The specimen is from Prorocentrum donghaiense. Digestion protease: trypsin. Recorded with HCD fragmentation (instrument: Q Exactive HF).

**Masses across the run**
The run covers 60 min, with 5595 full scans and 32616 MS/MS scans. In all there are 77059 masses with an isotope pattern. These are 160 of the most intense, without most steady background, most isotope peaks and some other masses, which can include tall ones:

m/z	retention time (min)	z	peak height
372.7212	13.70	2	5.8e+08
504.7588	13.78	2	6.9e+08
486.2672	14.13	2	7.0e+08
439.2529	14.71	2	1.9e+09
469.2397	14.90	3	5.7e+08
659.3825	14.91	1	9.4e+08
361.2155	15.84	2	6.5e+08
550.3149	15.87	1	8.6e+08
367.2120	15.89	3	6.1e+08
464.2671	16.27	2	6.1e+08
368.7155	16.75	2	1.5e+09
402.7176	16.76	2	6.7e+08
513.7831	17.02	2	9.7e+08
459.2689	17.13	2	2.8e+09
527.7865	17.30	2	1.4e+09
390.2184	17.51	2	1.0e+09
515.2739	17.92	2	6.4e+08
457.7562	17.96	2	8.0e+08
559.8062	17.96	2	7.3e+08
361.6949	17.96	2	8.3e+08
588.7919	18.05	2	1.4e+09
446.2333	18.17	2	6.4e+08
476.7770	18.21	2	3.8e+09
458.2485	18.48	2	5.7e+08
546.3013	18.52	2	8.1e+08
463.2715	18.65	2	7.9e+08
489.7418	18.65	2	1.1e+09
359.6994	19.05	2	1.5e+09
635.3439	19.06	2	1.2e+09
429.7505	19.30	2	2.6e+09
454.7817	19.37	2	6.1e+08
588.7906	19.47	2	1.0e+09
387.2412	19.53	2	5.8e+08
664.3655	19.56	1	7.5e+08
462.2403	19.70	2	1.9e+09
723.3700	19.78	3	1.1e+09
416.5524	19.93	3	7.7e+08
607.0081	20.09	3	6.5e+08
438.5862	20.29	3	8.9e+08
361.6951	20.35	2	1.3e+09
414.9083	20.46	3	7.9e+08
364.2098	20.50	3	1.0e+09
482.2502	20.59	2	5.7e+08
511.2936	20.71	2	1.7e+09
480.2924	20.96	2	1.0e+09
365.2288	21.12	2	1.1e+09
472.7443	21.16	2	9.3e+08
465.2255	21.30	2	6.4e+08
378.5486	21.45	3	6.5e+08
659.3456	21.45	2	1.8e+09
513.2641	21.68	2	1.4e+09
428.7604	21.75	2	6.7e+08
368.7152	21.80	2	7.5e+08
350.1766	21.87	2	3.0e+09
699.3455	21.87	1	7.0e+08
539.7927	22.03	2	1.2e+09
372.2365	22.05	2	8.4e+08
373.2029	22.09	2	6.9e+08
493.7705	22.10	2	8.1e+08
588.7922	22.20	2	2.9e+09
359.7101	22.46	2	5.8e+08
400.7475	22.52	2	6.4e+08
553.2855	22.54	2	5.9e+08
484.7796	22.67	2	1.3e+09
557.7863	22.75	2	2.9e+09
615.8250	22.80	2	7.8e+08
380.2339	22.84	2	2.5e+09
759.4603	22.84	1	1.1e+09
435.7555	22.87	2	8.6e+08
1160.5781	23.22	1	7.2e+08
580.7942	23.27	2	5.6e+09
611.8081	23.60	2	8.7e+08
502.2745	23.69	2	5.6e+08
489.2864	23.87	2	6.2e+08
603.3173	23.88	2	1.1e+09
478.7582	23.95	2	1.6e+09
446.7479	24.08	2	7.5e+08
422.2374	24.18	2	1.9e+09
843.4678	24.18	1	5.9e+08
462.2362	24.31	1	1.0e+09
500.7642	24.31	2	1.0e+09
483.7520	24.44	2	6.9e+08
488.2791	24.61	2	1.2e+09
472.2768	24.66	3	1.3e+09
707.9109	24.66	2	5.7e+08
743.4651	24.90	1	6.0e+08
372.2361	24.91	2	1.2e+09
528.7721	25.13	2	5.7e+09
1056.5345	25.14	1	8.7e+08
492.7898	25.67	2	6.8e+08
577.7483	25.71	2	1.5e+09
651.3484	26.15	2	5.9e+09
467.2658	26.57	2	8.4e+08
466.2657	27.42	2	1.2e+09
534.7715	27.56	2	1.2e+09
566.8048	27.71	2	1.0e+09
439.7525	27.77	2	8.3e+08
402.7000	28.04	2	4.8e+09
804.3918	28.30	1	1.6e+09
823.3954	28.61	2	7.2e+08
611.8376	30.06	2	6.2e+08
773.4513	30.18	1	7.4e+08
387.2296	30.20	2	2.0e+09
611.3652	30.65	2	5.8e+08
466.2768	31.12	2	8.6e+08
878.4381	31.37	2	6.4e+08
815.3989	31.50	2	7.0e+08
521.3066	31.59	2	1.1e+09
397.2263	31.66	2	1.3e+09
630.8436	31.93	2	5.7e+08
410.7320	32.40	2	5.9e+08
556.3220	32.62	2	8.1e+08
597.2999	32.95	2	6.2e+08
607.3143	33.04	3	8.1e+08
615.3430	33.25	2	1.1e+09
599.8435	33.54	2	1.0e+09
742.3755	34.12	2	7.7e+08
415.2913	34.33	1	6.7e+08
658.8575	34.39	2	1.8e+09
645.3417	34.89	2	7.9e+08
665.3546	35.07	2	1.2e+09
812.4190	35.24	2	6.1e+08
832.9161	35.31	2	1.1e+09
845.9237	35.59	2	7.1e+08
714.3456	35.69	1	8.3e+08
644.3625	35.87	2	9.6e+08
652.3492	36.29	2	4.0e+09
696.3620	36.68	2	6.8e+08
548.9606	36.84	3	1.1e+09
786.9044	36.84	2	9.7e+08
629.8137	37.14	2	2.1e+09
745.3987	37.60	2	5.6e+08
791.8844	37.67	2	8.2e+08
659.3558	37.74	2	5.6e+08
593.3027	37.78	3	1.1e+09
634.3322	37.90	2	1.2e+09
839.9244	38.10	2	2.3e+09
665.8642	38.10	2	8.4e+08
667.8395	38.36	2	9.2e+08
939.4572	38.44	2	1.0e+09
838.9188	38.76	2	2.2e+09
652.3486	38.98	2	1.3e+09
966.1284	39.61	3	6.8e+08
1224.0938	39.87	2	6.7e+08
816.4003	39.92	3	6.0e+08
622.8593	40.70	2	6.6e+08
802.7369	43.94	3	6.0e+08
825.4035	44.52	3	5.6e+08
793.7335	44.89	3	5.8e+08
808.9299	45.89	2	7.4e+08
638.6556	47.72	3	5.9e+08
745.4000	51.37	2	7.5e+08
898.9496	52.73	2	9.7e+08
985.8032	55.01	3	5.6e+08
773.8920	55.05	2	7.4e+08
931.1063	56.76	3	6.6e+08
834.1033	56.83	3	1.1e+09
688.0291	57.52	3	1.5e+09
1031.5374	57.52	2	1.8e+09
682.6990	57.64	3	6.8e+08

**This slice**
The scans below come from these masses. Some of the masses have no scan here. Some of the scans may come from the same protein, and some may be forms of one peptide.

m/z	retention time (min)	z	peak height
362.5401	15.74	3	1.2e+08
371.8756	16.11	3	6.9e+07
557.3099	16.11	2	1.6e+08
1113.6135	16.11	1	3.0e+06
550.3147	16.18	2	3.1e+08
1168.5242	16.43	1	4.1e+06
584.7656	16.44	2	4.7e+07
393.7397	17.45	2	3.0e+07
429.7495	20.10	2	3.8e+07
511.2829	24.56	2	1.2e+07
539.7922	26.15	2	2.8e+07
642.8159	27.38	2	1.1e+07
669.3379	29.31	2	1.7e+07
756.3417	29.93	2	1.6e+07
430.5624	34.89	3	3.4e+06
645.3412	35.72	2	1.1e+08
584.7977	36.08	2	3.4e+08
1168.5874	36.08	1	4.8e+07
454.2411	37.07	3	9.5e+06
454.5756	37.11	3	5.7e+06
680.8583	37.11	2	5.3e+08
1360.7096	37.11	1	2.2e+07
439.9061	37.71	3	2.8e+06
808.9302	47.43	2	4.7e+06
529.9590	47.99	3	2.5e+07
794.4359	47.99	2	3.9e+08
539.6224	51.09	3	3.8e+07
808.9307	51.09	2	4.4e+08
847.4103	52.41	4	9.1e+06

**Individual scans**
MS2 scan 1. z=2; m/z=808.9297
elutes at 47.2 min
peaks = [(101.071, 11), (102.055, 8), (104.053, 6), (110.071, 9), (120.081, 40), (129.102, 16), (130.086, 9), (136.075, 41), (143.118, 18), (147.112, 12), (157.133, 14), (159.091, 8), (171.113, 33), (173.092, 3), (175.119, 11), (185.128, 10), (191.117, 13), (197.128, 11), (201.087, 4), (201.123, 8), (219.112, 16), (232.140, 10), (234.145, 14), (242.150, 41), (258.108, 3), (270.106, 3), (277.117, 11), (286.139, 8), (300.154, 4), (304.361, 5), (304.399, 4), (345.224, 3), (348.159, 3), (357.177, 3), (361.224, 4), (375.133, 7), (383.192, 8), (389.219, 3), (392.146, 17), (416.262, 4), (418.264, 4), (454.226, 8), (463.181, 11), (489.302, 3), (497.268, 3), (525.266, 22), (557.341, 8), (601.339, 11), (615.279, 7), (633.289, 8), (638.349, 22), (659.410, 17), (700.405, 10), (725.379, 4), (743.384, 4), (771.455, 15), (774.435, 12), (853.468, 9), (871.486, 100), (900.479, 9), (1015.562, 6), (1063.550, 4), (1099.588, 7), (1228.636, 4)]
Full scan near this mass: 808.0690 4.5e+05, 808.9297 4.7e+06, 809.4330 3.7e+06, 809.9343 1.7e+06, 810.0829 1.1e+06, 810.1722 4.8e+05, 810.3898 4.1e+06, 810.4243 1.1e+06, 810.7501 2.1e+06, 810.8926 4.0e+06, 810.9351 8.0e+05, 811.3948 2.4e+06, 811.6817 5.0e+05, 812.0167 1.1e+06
Marked peaks:
102.055 imm(E)
120.081 imm(F)
129.102 y1-H2O
130.086 y1-NH3
143.118 a2
147.112 y1
157.133 int LA-CO
171.113 b2
185.128 int LA
191.117 int AF-CO
201.123 int IS
219.112 int AF
234.145 y2
242.150 b3
270.106 int PN[Deamidated]G
277.117 int FE
286.139 int N[Deamidated]GL
357.177 int N[Deamidated]GLA
361.224 a4
383.192 int IPN[Deamidated]G
389.219 b4
392.146 int FED
418.264 y4
454.226 int PN[Deamidated]GLA
463.181 int AFED
489.302 y5
525.266 int PN[Deamidated]GLAA
615.279 b6-H2O
633.289 b6
659.410 y7
774.435 y8
853.468 y9-H2O
871.486 y9
1099.588 y11
1228.636 y12
Sequence: GLAFEDIPN[Deamidated]GLAAISK (99%)
From: Uncharacterized protein (PCOR1329_LOCUS72770, A0ABN9X2D2, Prorocentrum cordatum)

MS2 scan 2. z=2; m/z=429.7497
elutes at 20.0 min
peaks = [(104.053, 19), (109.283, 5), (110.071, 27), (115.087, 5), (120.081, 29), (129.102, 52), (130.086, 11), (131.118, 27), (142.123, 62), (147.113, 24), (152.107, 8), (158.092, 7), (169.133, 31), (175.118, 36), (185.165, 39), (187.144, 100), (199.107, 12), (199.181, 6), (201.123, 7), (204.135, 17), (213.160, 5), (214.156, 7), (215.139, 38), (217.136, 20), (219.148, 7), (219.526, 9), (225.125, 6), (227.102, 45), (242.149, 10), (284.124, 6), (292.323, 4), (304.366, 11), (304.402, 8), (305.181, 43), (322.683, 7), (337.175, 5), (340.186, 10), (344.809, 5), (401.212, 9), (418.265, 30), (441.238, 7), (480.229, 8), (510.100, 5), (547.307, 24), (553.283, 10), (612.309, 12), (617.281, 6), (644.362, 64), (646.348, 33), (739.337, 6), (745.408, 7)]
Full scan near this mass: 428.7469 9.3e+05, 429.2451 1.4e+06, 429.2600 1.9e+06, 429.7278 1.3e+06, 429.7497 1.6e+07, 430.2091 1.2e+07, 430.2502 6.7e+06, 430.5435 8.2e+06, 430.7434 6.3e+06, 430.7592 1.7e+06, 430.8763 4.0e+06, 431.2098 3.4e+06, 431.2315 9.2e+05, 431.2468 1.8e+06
Marked peaks:
129.102 y1-H2O
130.086 y1-NH3
147.113 y1
187.144 a2
201.123 y4-NH3++
204.135 y2
215.139 b2
305.181 y3
322.683 y6++
340.186 int PEI
418.265 y4
441.238 b4
547.307 y5
644.362 y6
745.408 y7
Sequence: ITPEITGK (50%); ITPELTGK (50%)
Mass alone cannot separate the I and L versions.
From: Uncharacterized protein (PCOR1329_LOCUS72770, A0ABN9X2D2, Prorocentrum cordatum)

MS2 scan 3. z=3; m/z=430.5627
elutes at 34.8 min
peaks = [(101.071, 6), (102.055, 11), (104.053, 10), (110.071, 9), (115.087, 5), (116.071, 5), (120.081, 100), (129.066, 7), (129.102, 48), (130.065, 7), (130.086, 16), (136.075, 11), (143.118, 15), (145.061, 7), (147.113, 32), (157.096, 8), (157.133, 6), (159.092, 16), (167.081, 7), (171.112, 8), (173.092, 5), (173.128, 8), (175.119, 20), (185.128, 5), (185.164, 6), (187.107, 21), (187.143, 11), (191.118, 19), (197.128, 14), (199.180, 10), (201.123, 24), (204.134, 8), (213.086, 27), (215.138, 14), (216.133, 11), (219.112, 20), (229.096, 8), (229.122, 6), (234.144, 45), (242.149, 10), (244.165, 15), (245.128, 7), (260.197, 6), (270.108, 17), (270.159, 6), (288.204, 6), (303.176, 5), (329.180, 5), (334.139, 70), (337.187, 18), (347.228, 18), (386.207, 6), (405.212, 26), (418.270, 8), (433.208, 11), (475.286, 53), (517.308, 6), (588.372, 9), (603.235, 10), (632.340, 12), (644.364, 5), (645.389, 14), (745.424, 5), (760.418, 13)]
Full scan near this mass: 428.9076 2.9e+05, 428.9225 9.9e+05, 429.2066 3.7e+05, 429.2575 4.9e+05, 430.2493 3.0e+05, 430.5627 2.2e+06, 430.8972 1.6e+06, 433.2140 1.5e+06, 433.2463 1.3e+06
Marked peaks:
101.071 int GA-CO
120.081 imm(F)
129.066 int GA
129.102 y1-H2O
130.086 y1-NH3
143.118 int GL-CO
147.113 y1
157.133 int AI-CO
171.112 int GL
185.128 int AI
191.118 a2
197.128 int VP
201.123 y4-NH3++
213.086 int PN[Deamidated]
216.133 y2-H2O
219.112 b2
234.144 y2
242.149 int LGA
270.108 int PN[Deamidated]G
329.180 int GAIS
334.139 b3
347.228 y3
405.212 a4
433.208 b4
475.286 y5
588.372 y6
645.389 y7
760.418 y8
Sequence: FADVPN[Deamidated]GLGAISK (50%); FADVPN[Deamidated]GLGALSK (50%)
Mass alone cannot separate the I and L versions.
From: Uncharacterized protein (PCOR1329_LOCUS72770, A0ABN9X2D2, Prorocentrum cordatum)

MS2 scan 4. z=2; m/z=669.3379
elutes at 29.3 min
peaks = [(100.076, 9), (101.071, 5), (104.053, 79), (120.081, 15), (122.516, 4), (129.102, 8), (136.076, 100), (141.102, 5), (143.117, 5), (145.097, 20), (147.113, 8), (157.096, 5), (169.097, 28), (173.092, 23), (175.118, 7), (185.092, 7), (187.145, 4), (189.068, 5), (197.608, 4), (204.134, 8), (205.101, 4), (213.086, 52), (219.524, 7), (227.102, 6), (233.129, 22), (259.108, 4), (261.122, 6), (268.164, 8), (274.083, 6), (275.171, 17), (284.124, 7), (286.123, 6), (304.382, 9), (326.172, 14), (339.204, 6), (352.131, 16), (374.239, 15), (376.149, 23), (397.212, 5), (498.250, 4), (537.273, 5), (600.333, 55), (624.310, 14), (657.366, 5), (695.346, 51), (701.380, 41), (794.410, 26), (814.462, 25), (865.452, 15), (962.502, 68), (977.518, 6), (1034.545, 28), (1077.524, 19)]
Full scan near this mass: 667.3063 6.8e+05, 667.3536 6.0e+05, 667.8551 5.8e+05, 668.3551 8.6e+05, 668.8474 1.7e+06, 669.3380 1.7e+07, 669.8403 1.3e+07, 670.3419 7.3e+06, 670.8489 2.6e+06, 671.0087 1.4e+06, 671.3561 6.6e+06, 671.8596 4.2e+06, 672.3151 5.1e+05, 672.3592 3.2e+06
Marked peaks:
104.053 imm(M)
129.102 y1-H2O
136.076 imm(Y)
145.097 a2
147.113 y1
173.092 b2
189.068 int MG
204.134 y2
227.102 int PE
275.171 y3
286.123 b3-H2O
326.172 int PEV
352.131 int MGY
374.239 y4
600.333 y6
701.380 y7
814.462 y8
1034.545 y10
Sequence: ATMGYITPEVAGK (99%)
From: Uncharacterized protein (PCOR1329_LOCUS72770, A0ABN9X2D2, Prorocentrum cordatum)

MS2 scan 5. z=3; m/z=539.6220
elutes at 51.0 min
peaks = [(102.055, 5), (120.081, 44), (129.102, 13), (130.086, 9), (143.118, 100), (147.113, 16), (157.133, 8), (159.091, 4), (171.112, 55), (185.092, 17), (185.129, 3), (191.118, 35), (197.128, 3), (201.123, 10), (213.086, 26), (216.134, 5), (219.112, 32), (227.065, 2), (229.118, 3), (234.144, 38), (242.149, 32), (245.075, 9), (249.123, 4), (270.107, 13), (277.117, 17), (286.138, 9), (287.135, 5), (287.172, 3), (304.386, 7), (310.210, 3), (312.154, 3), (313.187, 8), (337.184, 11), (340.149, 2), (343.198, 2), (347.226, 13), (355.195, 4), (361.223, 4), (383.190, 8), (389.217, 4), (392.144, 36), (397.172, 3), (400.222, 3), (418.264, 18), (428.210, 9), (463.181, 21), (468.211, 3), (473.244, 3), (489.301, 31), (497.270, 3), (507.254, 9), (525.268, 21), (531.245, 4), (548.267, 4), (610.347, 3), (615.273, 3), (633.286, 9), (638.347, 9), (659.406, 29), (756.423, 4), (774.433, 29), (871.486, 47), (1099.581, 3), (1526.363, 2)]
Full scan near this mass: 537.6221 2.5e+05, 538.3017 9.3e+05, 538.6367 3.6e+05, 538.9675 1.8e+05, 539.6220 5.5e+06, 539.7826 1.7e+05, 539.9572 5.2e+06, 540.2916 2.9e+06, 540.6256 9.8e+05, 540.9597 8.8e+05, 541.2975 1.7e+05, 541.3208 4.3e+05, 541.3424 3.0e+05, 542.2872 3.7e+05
Same neutral mass as scan 1, at another charge, but 4 min later. The peaks in common include scan 1's b6, y1, y2, y4, y5, y7, y8 and y9.
Marked peaks:
102.055 imm(E)
120.081 imm(F)
129.102 y1-H2O
130.086 y1-NH3
143.118 a2
147.113 y1
157.133 int LA-CO
171.112 b2
185.092 int PN[Deamidated]-CO
185.129 int LA
191.118 int AF-CO
201.123 y4-NH3++
213.086 int PN[Deamidated]
216.134 y2-H2O
219.112 int AF
227.065 int ED-H2O
229.118 int DI
234.144 y2
242.149 b3
245.075 int ED
249.123 int FE-CO
270.107 int PN[Deamidated]G
277.117 int FE
286.138 int N[Deamidated]GL
313.187 int GLAA
343.198 int AAIS
347.226 y3
361.223 a4
383.190 int IPN[Deamidated]G
389.217 b4
392.144 int FED
418.264 y4
463.181 int AFED
489.301 y5
525.268 int PN[Deamidated]GLAA
615.273 b6-H2O
633.286 b6
659.406 y7
756.423 y8-H2O
774.433 y8
871.486 y9
Sequence: GLAFEDIPN[Deamidated]GLAAISK (99%)
From: Uncharacterized protein (PCOR1329_LOCUS72770, A0ABN9X2D2, Prorocentrum cordatum)

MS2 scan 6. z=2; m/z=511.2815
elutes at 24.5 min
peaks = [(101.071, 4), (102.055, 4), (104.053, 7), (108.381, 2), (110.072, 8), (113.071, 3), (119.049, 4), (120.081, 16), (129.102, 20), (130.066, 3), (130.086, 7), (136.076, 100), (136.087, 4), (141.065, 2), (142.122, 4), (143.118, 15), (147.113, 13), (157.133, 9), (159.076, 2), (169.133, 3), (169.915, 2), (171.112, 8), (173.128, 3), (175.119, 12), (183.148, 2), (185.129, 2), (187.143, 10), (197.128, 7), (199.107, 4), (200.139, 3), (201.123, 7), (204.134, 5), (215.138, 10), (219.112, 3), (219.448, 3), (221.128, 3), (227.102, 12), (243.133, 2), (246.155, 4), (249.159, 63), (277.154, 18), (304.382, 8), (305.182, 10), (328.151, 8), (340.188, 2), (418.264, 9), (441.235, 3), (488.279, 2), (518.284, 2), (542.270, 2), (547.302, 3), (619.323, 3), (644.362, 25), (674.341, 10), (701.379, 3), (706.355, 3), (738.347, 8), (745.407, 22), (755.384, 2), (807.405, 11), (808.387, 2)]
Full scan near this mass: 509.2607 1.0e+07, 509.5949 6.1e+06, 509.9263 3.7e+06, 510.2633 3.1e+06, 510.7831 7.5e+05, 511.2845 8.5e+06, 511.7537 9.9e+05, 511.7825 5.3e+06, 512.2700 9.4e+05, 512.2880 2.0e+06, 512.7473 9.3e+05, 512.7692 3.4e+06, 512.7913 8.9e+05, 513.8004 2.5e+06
Marked peaks:
102.055 imm(E)
129.102 y1-H2O
130.086 y1-NH3
136.076 imm(Y)
141.065 int TG-H2O
147.113 y1
159.076 int TG
171.112 int TP-CO
187.143 int IT-CO
197.128 int IT-H2O
199.107 int TP
201.123 y4-NH3++
204.134 y2
215.138 int IT
227.102 int PE
243.133 int EI
249.159 a2
277.154 b2
305.182 y3
328.151 int TPE
340.188 int PEI
418.264 y4
441.235 int ITPE
547.302 y5
644.362 y6
745.407 y7
Sequence: YITPEITGK (50%); YITPELTGK (50%)
Mass alone cannot separate the I and L versions.
From: Uncharacterized protein (PCOR1329_LOCUS72770, A0ABN9X2D2, Prorocentrum cordatum)

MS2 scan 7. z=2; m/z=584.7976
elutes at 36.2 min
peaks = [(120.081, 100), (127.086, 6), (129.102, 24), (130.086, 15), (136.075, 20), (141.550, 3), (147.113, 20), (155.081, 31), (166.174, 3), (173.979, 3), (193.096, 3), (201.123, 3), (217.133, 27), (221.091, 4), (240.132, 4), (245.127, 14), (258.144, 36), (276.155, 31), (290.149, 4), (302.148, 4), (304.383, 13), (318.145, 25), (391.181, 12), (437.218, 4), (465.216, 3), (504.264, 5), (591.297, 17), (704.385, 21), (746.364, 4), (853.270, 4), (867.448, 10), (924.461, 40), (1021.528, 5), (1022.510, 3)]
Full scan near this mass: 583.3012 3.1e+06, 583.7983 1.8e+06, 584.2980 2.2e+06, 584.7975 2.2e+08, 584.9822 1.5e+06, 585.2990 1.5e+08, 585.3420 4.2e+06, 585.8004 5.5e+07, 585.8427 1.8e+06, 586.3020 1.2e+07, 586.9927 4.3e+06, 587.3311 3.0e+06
Marked peaks:
120.081 imm(F)
127.086 int PG-CO
129.102 y1-H2O
130.086 y1-NH3
136.075 imm(Y)
147.113 y1
155.081 int PG
193.096 int GY-CO
201.123 int LS
217.133 a2
221.091 int GY
245.127 b2
258.144 y2-H2O
276.155 y2
302.148 b3
318.145 int PGY
391.181 y3
437.218 a4
465.216 b4
504.264 y4
591.297 y5
704.385 y6
867.448 y7
924.461 y8
1021.528 y9
Sequence: FPGYLSLDEK (99%)
From: Uncharacterized protein (PCOR1329_LOCUS72770, A0ABN9X2D2, Prorocentrum cordatum)

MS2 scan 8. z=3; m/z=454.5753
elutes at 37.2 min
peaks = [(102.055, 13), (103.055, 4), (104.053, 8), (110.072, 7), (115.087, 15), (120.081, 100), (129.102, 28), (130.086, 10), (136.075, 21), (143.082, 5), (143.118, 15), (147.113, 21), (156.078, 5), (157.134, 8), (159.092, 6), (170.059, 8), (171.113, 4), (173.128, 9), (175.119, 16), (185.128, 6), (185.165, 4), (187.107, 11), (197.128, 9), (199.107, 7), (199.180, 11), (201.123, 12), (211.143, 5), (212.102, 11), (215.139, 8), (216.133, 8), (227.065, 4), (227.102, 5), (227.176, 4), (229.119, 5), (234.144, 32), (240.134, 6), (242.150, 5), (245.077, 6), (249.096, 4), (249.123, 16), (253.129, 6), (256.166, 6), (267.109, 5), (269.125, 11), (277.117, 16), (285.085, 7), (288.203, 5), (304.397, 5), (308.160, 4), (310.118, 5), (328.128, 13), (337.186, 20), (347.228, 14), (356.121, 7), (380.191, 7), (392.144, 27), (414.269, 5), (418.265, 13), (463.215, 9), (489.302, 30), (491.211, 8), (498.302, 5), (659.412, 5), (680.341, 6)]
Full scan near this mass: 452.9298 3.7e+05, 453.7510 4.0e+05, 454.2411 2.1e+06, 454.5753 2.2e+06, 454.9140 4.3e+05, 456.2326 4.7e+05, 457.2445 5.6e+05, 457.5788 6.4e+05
Marked peaks:
102.055 imm(E)
115.087 int AA-CO
120.081 imm(F)
129.102 y1-H2O
130.086 y1-NH3
143.082 int AA
143.118 int GL-CO
147.113 y1
157.134 int LA-CO
171.113 int GL
185.128 int LA
197.128 int VP
201.123 y4-NH3++
212.102 int PN
216.133 y2-H2O
227.065 int ED-H2O
234.144 y2
242.150 int GLA
245.077 int ED
249.123 a2
256.166 int LAA
269.125 int PNG
277.117 b2
347.228 y3
392.144 b3
418.265 y4
463.215 a4
489.302 y5
491.211 b4
659.412 y7
Sequence: FEDVPNGLAALSK as its M+1 isotope (95%)
From: Uncharacterized protein (PCOR1329_LOCUS72770, A0ABN9X2D2, Prorocentrum cordatum)

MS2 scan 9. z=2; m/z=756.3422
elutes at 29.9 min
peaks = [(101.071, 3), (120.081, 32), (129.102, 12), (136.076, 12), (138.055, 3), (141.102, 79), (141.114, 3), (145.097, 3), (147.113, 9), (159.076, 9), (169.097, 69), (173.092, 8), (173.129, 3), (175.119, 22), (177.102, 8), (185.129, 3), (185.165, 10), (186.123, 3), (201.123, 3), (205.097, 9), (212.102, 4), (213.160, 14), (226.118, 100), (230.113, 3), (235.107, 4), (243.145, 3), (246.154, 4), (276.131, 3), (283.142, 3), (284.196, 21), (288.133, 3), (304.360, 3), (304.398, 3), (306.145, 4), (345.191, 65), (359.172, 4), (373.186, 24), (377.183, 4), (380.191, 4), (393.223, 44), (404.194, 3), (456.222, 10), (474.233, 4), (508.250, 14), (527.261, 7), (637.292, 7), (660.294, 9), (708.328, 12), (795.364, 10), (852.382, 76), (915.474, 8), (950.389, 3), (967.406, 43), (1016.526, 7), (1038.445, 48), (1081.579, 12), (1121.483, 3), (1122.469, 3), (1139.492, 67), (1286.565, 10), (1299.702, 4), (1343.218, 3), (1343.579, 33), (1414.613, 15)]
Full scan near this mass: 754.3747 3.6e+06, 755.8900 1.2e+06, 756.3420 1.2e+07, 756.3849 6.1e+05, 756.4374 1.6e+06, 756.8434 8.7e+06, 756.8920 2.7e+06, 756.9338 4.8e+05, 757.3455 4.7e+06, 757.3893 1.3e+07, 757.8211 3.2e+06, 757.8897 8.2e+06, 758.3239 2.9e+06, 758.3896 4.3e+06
Marked peaks:
120.081 imm(F)
141.102 a2
145.097 int TA-CO
159.076 int SA
169.097 b2
173.092 int TA
175.119 y1
177.102 int GF-CO
205.097 int GF
226.118 b3
246.154 y2
276.131 int AGF
288.133 int GFT-H2O
306.145 int GFT
345.191 a4
373.186 b4
377.183 int AGFT
393.223 y3
456.222 b5-H2O
474.233 b5
508.250 y4
527.261 b6-H2O
637.292 y5
660.294 b7
708.328 y6
795.364 y7
852.382 y8
950.389 y9-NH3
967.406 y9
1038.445 y10
1121.483 y11-H2O
1122.469 y11-NH3
1139.492 y11
1286.565 y12
1343.579 y13
1414.613 y14
Sequence: PAGFTADGSAEDFAR (99%)
From: Uncharacterized protein (PCOR1329_LOCUS72770, A0ABN9X2D2, Prorocentrum cordatum)

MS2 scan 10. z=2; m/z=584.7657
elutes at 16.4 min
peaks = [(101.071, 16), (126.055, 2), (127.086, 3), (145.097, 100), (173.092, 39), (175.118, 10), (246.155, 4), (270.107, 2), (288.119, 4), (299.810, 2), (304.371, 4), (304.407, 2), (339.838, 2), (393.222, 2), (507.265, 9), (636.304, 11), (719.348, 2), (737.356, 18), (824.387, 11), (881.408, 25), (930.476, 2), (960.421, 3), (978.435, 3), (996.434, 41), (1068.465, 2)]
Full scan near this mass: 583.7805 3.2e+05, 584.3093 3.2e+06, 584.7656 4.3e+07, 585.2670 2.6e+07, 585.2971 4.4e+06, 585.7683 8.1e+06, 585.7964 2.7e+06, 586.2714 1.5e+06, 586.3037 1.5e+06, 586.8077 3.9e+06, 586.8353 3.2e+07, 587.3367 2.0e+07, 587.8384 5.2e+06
Marked peaks:
145.097 a2
173.092 b2
175.118 y1
246.155 y2
270.107 b3-H2O
288.119 b3
393.222 y3
507.265 y4
636.304 y5
719.348 y6-H2O
737.356 y6
824.387 y7
881.408 y8
996.434 y9
Sequence: TADGSTENFAR (99%)
From: Uncharacterized protein (PCOR1329_LOCUS72770, A0ABN9X2D2, Prorocentrum cordatum)

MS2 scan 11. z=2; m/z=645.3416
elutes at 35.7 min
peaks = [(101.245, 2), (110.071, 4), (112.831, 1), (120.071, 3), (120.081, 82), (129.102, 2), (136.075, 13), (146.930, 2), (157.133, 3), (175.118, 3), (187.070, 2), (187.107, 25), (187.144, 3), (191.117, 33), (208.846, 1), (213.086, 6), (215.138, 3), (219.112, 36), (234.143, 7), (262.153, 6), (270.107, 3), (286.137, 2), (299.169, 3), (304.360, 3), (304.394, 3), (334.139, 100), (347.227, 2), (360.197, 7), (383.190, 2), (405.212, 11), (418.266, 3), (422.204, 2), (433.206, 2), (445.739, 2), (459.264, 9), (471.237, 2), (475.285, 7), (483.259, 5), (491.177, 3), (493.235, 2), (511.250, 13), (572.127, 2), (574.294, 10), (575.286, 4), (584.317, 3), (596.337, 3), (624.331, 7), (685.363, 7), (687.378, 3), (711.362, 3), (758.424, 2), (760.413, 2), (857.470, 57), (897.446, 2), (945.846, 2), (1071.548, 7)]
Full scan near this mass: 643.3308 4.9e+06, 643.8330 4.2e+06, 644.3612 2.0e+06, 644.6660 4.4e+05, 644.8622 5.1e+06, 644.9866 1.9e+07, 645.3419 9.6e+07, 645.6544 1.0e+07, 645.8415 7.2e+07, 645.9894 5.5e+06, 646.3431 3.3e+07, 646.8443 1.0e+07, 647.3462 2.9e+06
Marked peaks:
120.081 imm(F)
129.102 y1-H2O
187.070 int AD
191.117 a2
213.086 int PN[Deamidated]
219.112 b2
234.143 y2
270.107 int PN[Deamidated]G
286.137 int ADV
299.169 int GLGA
334.139 b3
347.227 y3
383.190 int ADVP
405.212 a4
418.266 y4
433.206 b4
475.285 y5
511.250 int PN[Deamidated]GLGA
760.413 y8
857.470 y9
Sequence: FADVPN[Deamidated]GLGAISK (50%); FADVPN[Deamidated]GLGALSK (50%)
Mass alone cannot separate the I and L versions.
From: Uncharacterized protein (PCOR1329_LOCUS72770, A0ABN9X2D2, Prorocentrum cordatum)

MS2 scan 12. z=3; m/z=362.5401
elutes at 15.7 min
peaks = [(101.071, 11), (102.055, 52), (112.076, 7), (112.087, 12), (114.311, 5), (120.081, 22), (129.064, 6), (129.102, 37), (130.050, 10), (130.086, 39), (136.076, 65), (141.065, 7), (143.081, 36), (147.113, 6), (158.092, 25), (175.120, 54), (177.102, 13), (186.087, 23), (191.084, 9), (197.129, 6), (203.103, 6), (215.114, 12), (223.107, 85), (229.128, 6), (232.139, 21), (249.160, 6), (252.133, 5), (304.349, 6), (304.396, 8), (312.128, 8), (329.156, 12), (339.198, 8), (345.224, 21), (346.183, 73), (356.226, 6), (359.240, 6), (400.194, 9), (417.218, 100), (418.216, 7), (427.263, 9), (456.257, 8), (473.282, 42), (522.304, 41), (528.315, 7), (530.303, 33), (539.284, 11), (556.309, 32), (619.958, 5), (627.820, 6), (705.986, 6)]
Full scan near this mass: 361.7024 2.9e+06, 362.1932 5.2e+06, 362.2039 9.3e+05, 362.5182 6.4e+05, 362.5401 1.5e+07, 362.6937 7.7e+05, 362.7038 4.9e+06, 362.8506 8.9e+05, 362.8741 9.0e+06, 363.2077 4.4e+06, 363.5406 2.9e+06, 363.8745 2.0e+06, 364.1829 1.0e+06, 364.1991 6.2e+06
Marked peaks:
102.055 imm(E)
112.087 imm(R-NH3)
158.092 y1-NH3
175.120 y1
215.114 y2-NH3
232.139 y2
329.156 y3-NH3
339.198 b3-NH3
346.183 y3
356.226 b3
400.194 y4-NH3
417.218 y4
427.263 b4
456.257 b9++
528.315 a5
530.303 y5
539.284 b5-NH3
556.309 b5
Sequence: KLNAEIANGR (50%); KLNAELANGR (50%)
Mass alone cannot separate the I and L versions.
From: Uncharacterized protein (PCOR1329_LOCUS72770, A0ABN9X2D2, Prorocentrum cordatum)

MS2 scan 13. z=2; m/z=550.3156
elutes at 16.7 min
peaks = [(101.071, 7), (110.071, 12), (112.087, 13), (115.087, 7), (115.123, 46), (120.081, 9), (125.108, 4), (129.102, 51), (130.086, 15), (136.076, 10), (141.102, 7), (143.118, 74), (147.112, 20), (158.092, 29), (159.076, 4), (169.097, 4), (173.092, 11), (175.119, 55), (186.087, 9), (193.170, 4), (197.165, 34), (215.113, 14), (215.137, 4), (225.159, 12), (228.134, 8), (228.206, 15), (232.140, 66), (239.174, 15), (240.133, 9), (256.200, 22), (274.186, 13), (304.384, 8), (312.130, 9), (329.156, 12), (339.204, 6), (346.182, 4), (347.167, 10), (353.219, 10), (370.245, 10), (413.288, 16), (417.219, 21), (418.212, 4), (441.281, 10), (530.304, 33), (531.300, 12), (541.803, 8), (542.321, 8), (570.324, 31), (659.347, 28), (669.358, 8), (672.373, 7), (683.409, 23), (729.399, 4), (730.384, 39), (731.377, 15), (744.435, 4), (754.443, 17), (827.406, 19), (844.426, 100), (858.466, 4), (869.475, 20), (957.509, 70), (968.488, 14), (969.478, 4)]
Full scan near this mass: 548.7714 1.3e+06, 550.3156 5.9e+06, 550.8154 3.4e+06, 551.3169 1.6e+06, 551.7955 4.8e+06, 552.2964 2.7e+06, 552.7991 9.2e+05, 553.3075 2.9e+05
Marked peaks:
112.087 imm(R-NH3)
115.123 a1
158.092 y1-NH3
175.119 y1
186.087 int NA
215.113 y2-NH3
228.134 int LN
228.206 a2
232.140 y2
239.174 b2-NH3
256.200 b2
329.156 y3-NH3
346.182 y3
353.219 b3-NH3
370.245 b3
413.288 a4
417.219 y4
441.281 b4
530.304 y5
541.803 prec-NH3++
570.324 b5
659.347 y6
683.409 b6
730.384 y7
754.443 b7
827.406 y8-NH3
844.426 y8
957.509 y9
Sequence: K[Methyl]LNAEIANGR (45%); K[Methyl]LNAELANGR (45%)
Mass alone cannot separate the I and L versions.
From: Uncharacterized protein (PCOR1329_LOCUS72770, A0ABN9X2D2, Prorocentrum cordatum)

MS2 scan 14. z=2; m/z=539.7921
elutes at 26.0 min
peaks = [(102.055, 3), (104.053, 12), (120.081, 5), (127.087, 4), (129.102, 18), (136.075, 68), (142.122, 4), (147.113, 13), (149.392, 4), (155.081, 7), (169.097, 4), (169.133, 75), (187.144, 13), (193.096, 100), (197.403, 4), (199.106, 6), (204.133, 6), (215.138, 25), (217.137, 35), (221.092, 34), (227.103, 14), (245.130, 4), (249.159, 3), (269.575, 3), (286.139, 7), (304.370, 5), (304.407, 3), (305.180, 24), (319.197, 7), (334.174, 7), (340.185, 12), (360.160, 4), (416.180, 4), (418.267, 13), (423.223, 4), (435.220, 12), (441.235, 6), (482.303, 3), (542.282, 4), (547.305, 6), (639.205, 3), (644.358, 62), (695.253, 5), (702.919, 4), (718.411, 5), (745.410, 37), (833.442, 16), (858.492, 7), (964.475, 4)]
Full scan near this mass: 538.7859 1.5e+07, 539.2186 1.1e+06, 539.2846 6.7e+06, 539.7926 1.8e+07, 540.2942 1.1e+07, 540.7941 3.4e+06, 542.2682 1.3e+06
Marked peaks:
102.055 imm(E)
129.102 y1-H2O
136.075 imm(Y)
147.113 y1
187.144 int IT-CO
193.096 a2
199.106 int TP
204.133 y2
215.138 int IT
221.092 b2
227.103 int PE
305.180 y3
334.174 b3
340.185 int PEI
418.267 y4
435.220 b4
441.235 int ITPE
547.305 y5
644.358 y6
745.410 y7
858.492 y8
Sequence: GYITPEITGK (50%); GYITPELTGK (50%)
Mass alone cannot separate the I and L versions.
From: Uncharacterized protein (PCOR1329_LOCUS72770, A0ABN9X2D2, Prorocentrum cordatum)

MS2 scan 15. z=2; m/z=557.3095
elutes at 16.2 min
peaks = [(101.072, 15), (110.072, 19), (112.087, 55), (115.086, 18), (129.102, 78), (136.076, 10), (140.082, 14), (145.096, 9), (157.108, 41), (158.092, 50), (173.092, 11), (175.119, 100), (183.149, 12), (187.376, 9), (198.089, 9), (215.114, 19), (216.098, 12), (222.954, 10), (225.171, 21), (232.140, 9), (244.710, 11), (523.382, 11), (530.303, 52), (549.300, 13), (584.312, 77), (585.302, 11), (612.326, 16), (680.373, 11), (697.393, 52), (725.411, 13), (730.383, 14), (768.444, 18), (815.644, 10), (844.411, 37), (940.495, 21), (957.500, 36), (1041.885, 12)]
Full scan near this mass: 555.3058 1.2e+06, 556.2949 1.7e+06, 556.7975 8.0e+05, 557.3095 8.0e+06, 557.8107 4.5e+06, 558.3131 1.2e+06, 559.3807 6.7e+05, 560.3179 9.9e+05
Marked peaks:
112.087 imm(R-NH3)
157.108 y1-H2O
158.092 y1-NH3
175.119 y1
215.114 y2-NH3
232.140 y2
530.303 y5
584.312 b5
680.373 b6-NH3
697.393 b6
730.383 y7
768.444 b7
844.411 y8
940.495 y9-NH3
957.500 y9
Sequence: RLNAEIANGR (99%)
From: Uncharacterized protein (PCOR1329_LOCUS72770, A0ABN9X2D2, Prorocentrum cordatum)

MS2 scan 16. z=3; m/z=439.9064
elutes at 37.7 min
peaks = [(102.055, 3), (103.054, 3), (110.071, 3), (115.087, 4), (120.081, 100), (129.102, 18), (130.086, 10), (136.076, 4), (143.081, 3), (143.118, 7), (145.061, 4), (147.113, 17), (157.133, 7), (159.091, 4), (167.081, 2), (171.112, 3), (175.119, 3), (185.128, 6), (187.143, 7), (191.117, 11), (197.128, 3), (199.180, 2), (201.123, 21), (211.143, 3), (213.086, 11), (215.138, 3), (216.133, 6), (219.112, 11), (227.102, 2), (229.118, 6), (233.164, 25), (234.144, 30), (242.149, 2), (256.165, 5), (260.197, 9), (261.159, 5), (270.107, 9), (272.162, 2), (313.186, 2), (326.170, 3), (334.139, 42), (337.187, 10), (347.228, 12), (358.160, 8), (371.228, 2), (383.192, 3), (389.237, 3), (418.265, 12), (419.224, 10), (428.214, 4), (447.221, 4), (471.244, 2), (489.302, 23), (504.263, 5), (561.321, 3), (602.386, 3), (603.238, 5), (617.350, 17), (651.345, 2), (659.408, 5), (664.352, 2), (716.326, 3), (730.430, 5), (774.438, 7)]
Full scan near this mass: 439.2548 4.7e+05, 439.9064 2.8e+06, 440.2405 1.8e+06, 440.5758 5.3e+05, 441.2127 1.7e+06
Marked peaks:
115.087 int AA-CO
120.081 imm(F)
129.102 y1-H2O
130.086 y1-NH3
143.081 int AA
143.118 int GL-CO
147.113 y1
157.133 int LA-CO
171.112 int GL
185.128 int LA
191.117 a2
201.123 y4-NH3++
211.143 int IP
213.086 int PN[Deamidated]
216.133 y2-H2O
219.112 b2
229.118 int DI
234.144 y2
242.149 int GLA
256.165 int LAA
270.107 int PN[Deamidated]G
272.162 int AIS
313.186 int GLAA
326.170 int DIP
334.139 b3
347.228 y3
383.192 int IPN[Deamidated]G
418.265 y4
447.221 b4
489.302 y5
602.386 y6
659.408 y7
716.326 b7
774.438 y8
Sequence: FADIPN[Deamidated]GLAAISK (50%); FADIPN[Deamidated]GLAALSK (50%)
Mass alone cannot separate the I and L versions.
From: Uncharacterized protein (PCOR1329_LOCUS72770, A0ABN9X2D2, Prorocentrum cordatum)

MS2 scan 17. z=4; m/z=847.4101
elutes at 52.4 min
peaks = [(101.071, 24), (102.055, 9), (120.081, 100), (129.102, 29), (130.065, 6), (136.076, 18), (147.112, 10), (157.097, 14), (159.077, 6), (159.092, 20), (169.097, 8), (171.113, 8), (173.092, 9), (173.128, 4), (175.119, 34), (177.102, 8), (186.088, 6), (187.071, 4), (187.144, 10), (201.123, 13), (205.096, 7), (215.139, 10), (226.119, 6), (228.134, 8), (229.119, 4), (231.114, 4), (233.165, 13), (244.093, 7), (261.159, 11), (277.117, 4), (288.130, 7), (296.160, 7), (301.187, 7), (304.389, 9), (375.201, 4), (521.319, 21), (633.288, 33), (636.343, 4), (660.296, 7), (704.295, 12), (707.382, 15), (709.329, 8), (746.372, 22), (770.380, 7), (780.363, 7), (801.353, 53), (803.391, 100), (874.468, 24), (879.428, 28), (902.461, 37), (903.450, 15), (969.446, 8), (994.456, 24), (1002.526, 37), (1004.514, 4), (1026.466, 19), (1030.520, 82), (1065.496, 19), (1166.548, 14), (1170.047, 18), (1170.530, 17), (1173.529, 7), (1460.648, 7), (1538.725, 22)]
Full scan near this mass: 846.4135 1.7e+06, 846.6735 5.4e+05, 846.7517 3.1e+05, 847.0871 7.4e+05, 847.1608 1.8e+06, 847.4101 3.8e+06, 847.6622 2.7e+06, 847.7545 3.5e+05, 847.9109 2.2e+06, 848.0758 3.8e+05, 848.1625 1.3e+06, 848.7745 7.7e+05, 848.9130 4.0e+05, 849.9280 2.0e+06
Marked peaks:
101.071 imm(Q)
102.055 imm(E)
120.081 imm(F)
159.092 imm(W)
175.119 y1
226.119 int PAG
244.093 int GDA
261.159 y4++
296.160 int PPT
521.319 y4
636.343 y5
707.382 y6
879.428 y8
994.456 y9
Sequence: AFENELGVQPPTGFWDPAGFTKDGDADAFKR as its M+3 isotope (55%); another sequence or form (45%)
From: Uncharacterized protein (PCOR1329_LOCUS72770, A0ABN9X2D2, Prorocentrum cordatum), if the peptide is right

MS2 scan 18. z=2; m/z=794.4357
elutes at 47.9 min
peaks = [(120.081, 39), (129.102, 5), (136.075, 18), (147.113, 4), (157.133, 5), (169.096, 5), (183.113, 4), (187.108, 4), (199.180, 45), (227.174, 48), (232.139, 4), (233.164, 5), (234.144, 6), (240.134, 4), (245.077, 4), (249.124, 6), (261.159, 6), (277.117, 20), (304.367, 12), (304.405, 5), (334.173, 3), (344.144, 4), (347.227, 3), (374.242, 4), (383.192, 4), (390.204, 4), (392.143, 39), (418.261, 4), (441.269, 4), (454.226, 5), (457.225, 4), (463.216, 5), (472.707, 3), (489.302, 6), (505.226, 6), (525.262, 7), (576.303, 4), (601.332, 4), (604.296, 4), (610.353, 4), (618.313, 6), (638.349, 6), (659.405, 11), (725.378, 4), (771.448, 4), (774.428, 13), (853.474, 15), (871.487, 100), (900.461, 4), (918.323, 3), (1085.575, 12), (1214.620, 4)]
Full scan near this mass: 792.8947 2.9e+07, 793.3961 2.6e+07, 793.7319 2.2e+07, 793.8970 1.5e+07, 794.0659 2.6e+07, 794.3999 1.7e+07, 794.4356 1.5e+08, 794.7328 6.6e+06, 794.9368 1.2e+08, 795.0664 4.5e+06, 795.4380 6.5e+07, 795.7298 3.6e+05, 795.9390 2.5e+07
Marked peaks:
120.081 imm(F)
129.102 y1-H2O
147.113 y1
199.180 a2
227.174 b2
233.164 int LF-CO
234.144 y2
245.077 int ED
249.124 int FE-CO
261.159 int LF
277.117 int FE
344.144 int EDV
347.227 y3
374.242 b3
383.192 int PN[Deamidated]GL
390.204 int LFE
392.143 int FED
418.261 y4
454.226 int PN[Deamidated]GLA
489.302 y5
505.226 int LFED
525.262 int PN[Deamidated]GLAA
618.313 b5
659.405 y7
774.428 y8
853.474 y9-H2O
871.487 y9
1085.575 y11
1214.620 y12
Sequence: ILFEDVPN[Deamidated]GLAALSK (99%)
From: Uncharacterized protein (PCOR1329_LOCUS72770, A0ABN9X2D2, Prorocentrum cordatum)

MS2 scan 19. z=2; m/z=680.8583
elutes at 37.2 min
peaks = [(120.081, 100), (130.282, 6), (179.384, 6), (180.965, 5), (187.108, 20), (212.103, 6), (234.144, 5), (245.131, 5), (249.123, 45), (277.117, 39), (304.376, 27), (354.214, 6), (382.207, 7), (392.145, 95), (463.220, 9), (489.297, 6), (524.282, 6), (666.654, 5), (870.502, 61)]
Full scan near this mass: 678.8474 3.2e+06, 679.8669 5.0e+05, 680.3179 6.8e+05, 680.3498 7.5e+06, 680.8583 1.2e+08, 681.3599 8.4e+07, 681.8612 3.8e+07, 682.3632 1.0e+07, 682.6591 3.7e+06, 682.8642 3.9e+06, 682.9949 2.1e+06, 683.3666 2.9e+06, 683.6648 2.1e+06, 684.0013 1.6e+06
Marked peaks:
120.081 imm(F)
212.103 int PN
234.144 y2
249.123 a2
277.117 b2
382.207 int PNGL
392.145 b3
489.297 y5
524.282 int PNGLAA
870.502 y9
Sequence: FEDVPNGLAALSK (90%)
From: Uncharacterized protein (PCOR1329_LOCUS72770, A0ABN9X2D2, Prorocentrum cordatum)

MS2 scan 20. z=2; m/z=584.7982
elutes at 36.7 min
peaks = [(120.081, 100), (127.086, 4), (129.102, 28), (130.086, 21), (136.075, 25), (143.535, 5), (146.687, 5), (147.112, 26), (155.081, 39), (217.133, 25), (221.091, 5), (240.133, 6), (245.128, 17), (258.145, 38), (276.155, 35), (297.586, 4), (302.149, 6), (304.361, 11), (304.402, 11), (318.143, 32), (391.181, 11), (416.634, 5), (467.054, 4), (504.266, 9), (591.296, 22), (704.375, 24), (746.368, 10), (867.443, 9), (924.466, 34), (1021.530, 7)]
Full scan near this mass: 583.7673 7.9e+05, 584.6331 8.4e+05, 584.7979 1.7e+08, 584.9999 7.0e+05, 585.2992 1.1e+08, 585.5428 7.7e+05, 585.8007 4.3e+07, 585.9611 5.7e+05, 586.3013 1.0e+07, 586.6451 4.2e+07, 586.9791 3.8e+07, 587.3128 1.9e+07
The same precursor as scan 7. The peaks in common include scan 7's y1, y2, y3, y4, y5, y6, y7 and y8.
Marked peaks:
120.081 imm(F)
127.086 int PG-CO
129.102 y1-H2O
130.086 y1-NH3
136.075 imm(Y)
147.112 y1
155.081 int PG
217.133 a2
221.091 int GY
245.128 b2
258.145 y2-H2O
276.155 y2
302.149 b3
318.143 int PGY
391.181 y3
504.266 y4
591.296 y5
704.375 y6
867.443 y7
924.466 y8
Sequence: FPGYLSLDEK (99%)
From: Uncharacterized protein (PCOR1329_LOCUS72770, A0ABN9X2D2, Prorocentrum cordatum)

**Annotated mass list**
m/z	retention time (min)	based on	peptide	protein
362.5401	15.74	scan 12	KLNAEIANGR (I or L uncertain)	Uncharacterized protein (A0ABN9X2D2)
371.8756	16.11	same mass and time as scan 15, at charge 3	RLNAEIANGR	Uncharacterized protein (A0ABN9X2D2)
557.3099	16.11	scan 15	RLNAEIANGR	Uncharacterized protein (A0ABN9X2D2)
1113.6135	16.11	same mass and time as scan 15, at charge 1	RLNAEIANGR	Uncharacterized protein (A0ABN9X2D2)
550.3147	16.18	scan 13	K[Methyl]LNAEIANGR (I or L uncertain)	Uncharacterized protein (A0ABN9X2D2)
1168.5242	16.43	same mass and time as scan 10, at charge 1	TADGSTENFAR	Uncharacterized protein (A0ABN9X2D2)
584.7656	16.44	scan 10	TADGSTENFAR	Uncharacterized protein (A0ABN9X2D2)
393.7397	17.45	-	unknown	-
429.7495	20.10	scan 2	ITPEITGK (I or L uncertain)	Uncharacterized protein (A0ABN9X2D2)
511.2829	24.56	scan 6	YITPEITGK (I or L uncertain)	Uncharacterized protein (A0ABN9X2D2)
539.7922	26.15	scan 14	GYITPEITGK (I or L uncertain)	Uncharacterized protein (A0ABN9X2D2)
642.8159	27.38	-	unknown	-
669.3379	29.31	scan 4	ATMGYITPEVAGK	Uncharacterized protein (A0ABN9X2D2)
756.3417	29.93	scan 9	PAGFTADGSAEDFAR	Uncharacterized protein (A0ABN9X2D2)
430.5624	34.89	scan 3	FADVPN[Deamidated]GLGAISK (I or L uncertain)	Uncharacterized protein (A0ABN9X2D2)
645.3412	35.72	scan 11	FADVPN[Deamidated]GLGAISK (I or L uncertain)	Uncharacterized protein (A0ABN9X2D2)
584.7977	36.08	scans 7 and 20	FPGYLSLDEK	Uncharacterized protein (A0ABN9X2D2)
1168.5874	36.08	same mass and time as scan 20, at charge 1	FPGYLSLDEK	Uncharacterized protein (A0ABN9X2D2)
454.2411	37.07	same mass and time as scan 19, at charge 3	FEDVPNGLAALSK	Uncharacterized protein (A0ABN9X2D2)
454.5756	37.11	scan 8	FEDVPNGLAALSK as its M+1 isotope	Uncharacterized protein (A0ABN9X2D2)
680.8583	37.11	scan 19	FEDVPNGLAALSK	Uncharacterized protein (A0ABN9X2D2)
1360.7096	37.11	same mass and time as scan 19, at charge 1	FEDVPNGLAALSK	Uncharacterized protein (A0ABN9X2D2)
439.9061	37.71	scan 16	FADIPN[Deamidated]GLAAISK (I or L uncertain)	Uncharacterized protein (A0ABN9X2D2)
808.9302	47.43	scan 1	GLAFEDIPN[Deamidated]GLAAISK	Uncharacterized protein (A0ABN9X2D2)
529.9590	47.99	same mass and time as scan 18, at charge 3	ILFEDVPN[Deamidated]GLAALSK	Uncharacterized protein (A0ABN9X2D2)
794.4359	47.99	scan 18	ILFEDVPN[Deamidated]GLAALSK	Uncharacterized protein (A0ABN9X2D2)
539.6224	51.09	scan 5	GLAFEDIPN[Deamidated]GLAAISK	Uncharacterized protein (A0ABN9X2D2)
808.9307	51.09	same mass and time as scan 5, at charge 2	GLAFEDIPN[Deamidated]GLAAISK	Uncharacterized protein (A0ABN9X2D2)
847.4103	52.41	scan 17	AFENELGVQPPTGFWDPAGFTKDGDADAFKR as its M+3 isotope (uncertain)	Uncharacterized protein (A0ABN9X2D2), if the peptide is right

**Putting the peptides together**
- Scans 1, 2, 3, 4, 5, 6, 7, 8, 9, 10, 11, 12, 13, 14, 15, 16, 18, 19 and 20: 14 peptides of Uncharacterized protein (PCOR1329_LOCUS72770, A0ABN9X2D2, Prorocentrum cordatum). These scans cover residues 51-61, 79-88, 101-113, 422-434, 444-459, 512-521, 624-636, 687-696, 787-811 and 933-947 of its 1127 residues. Scan 17 may belong here too.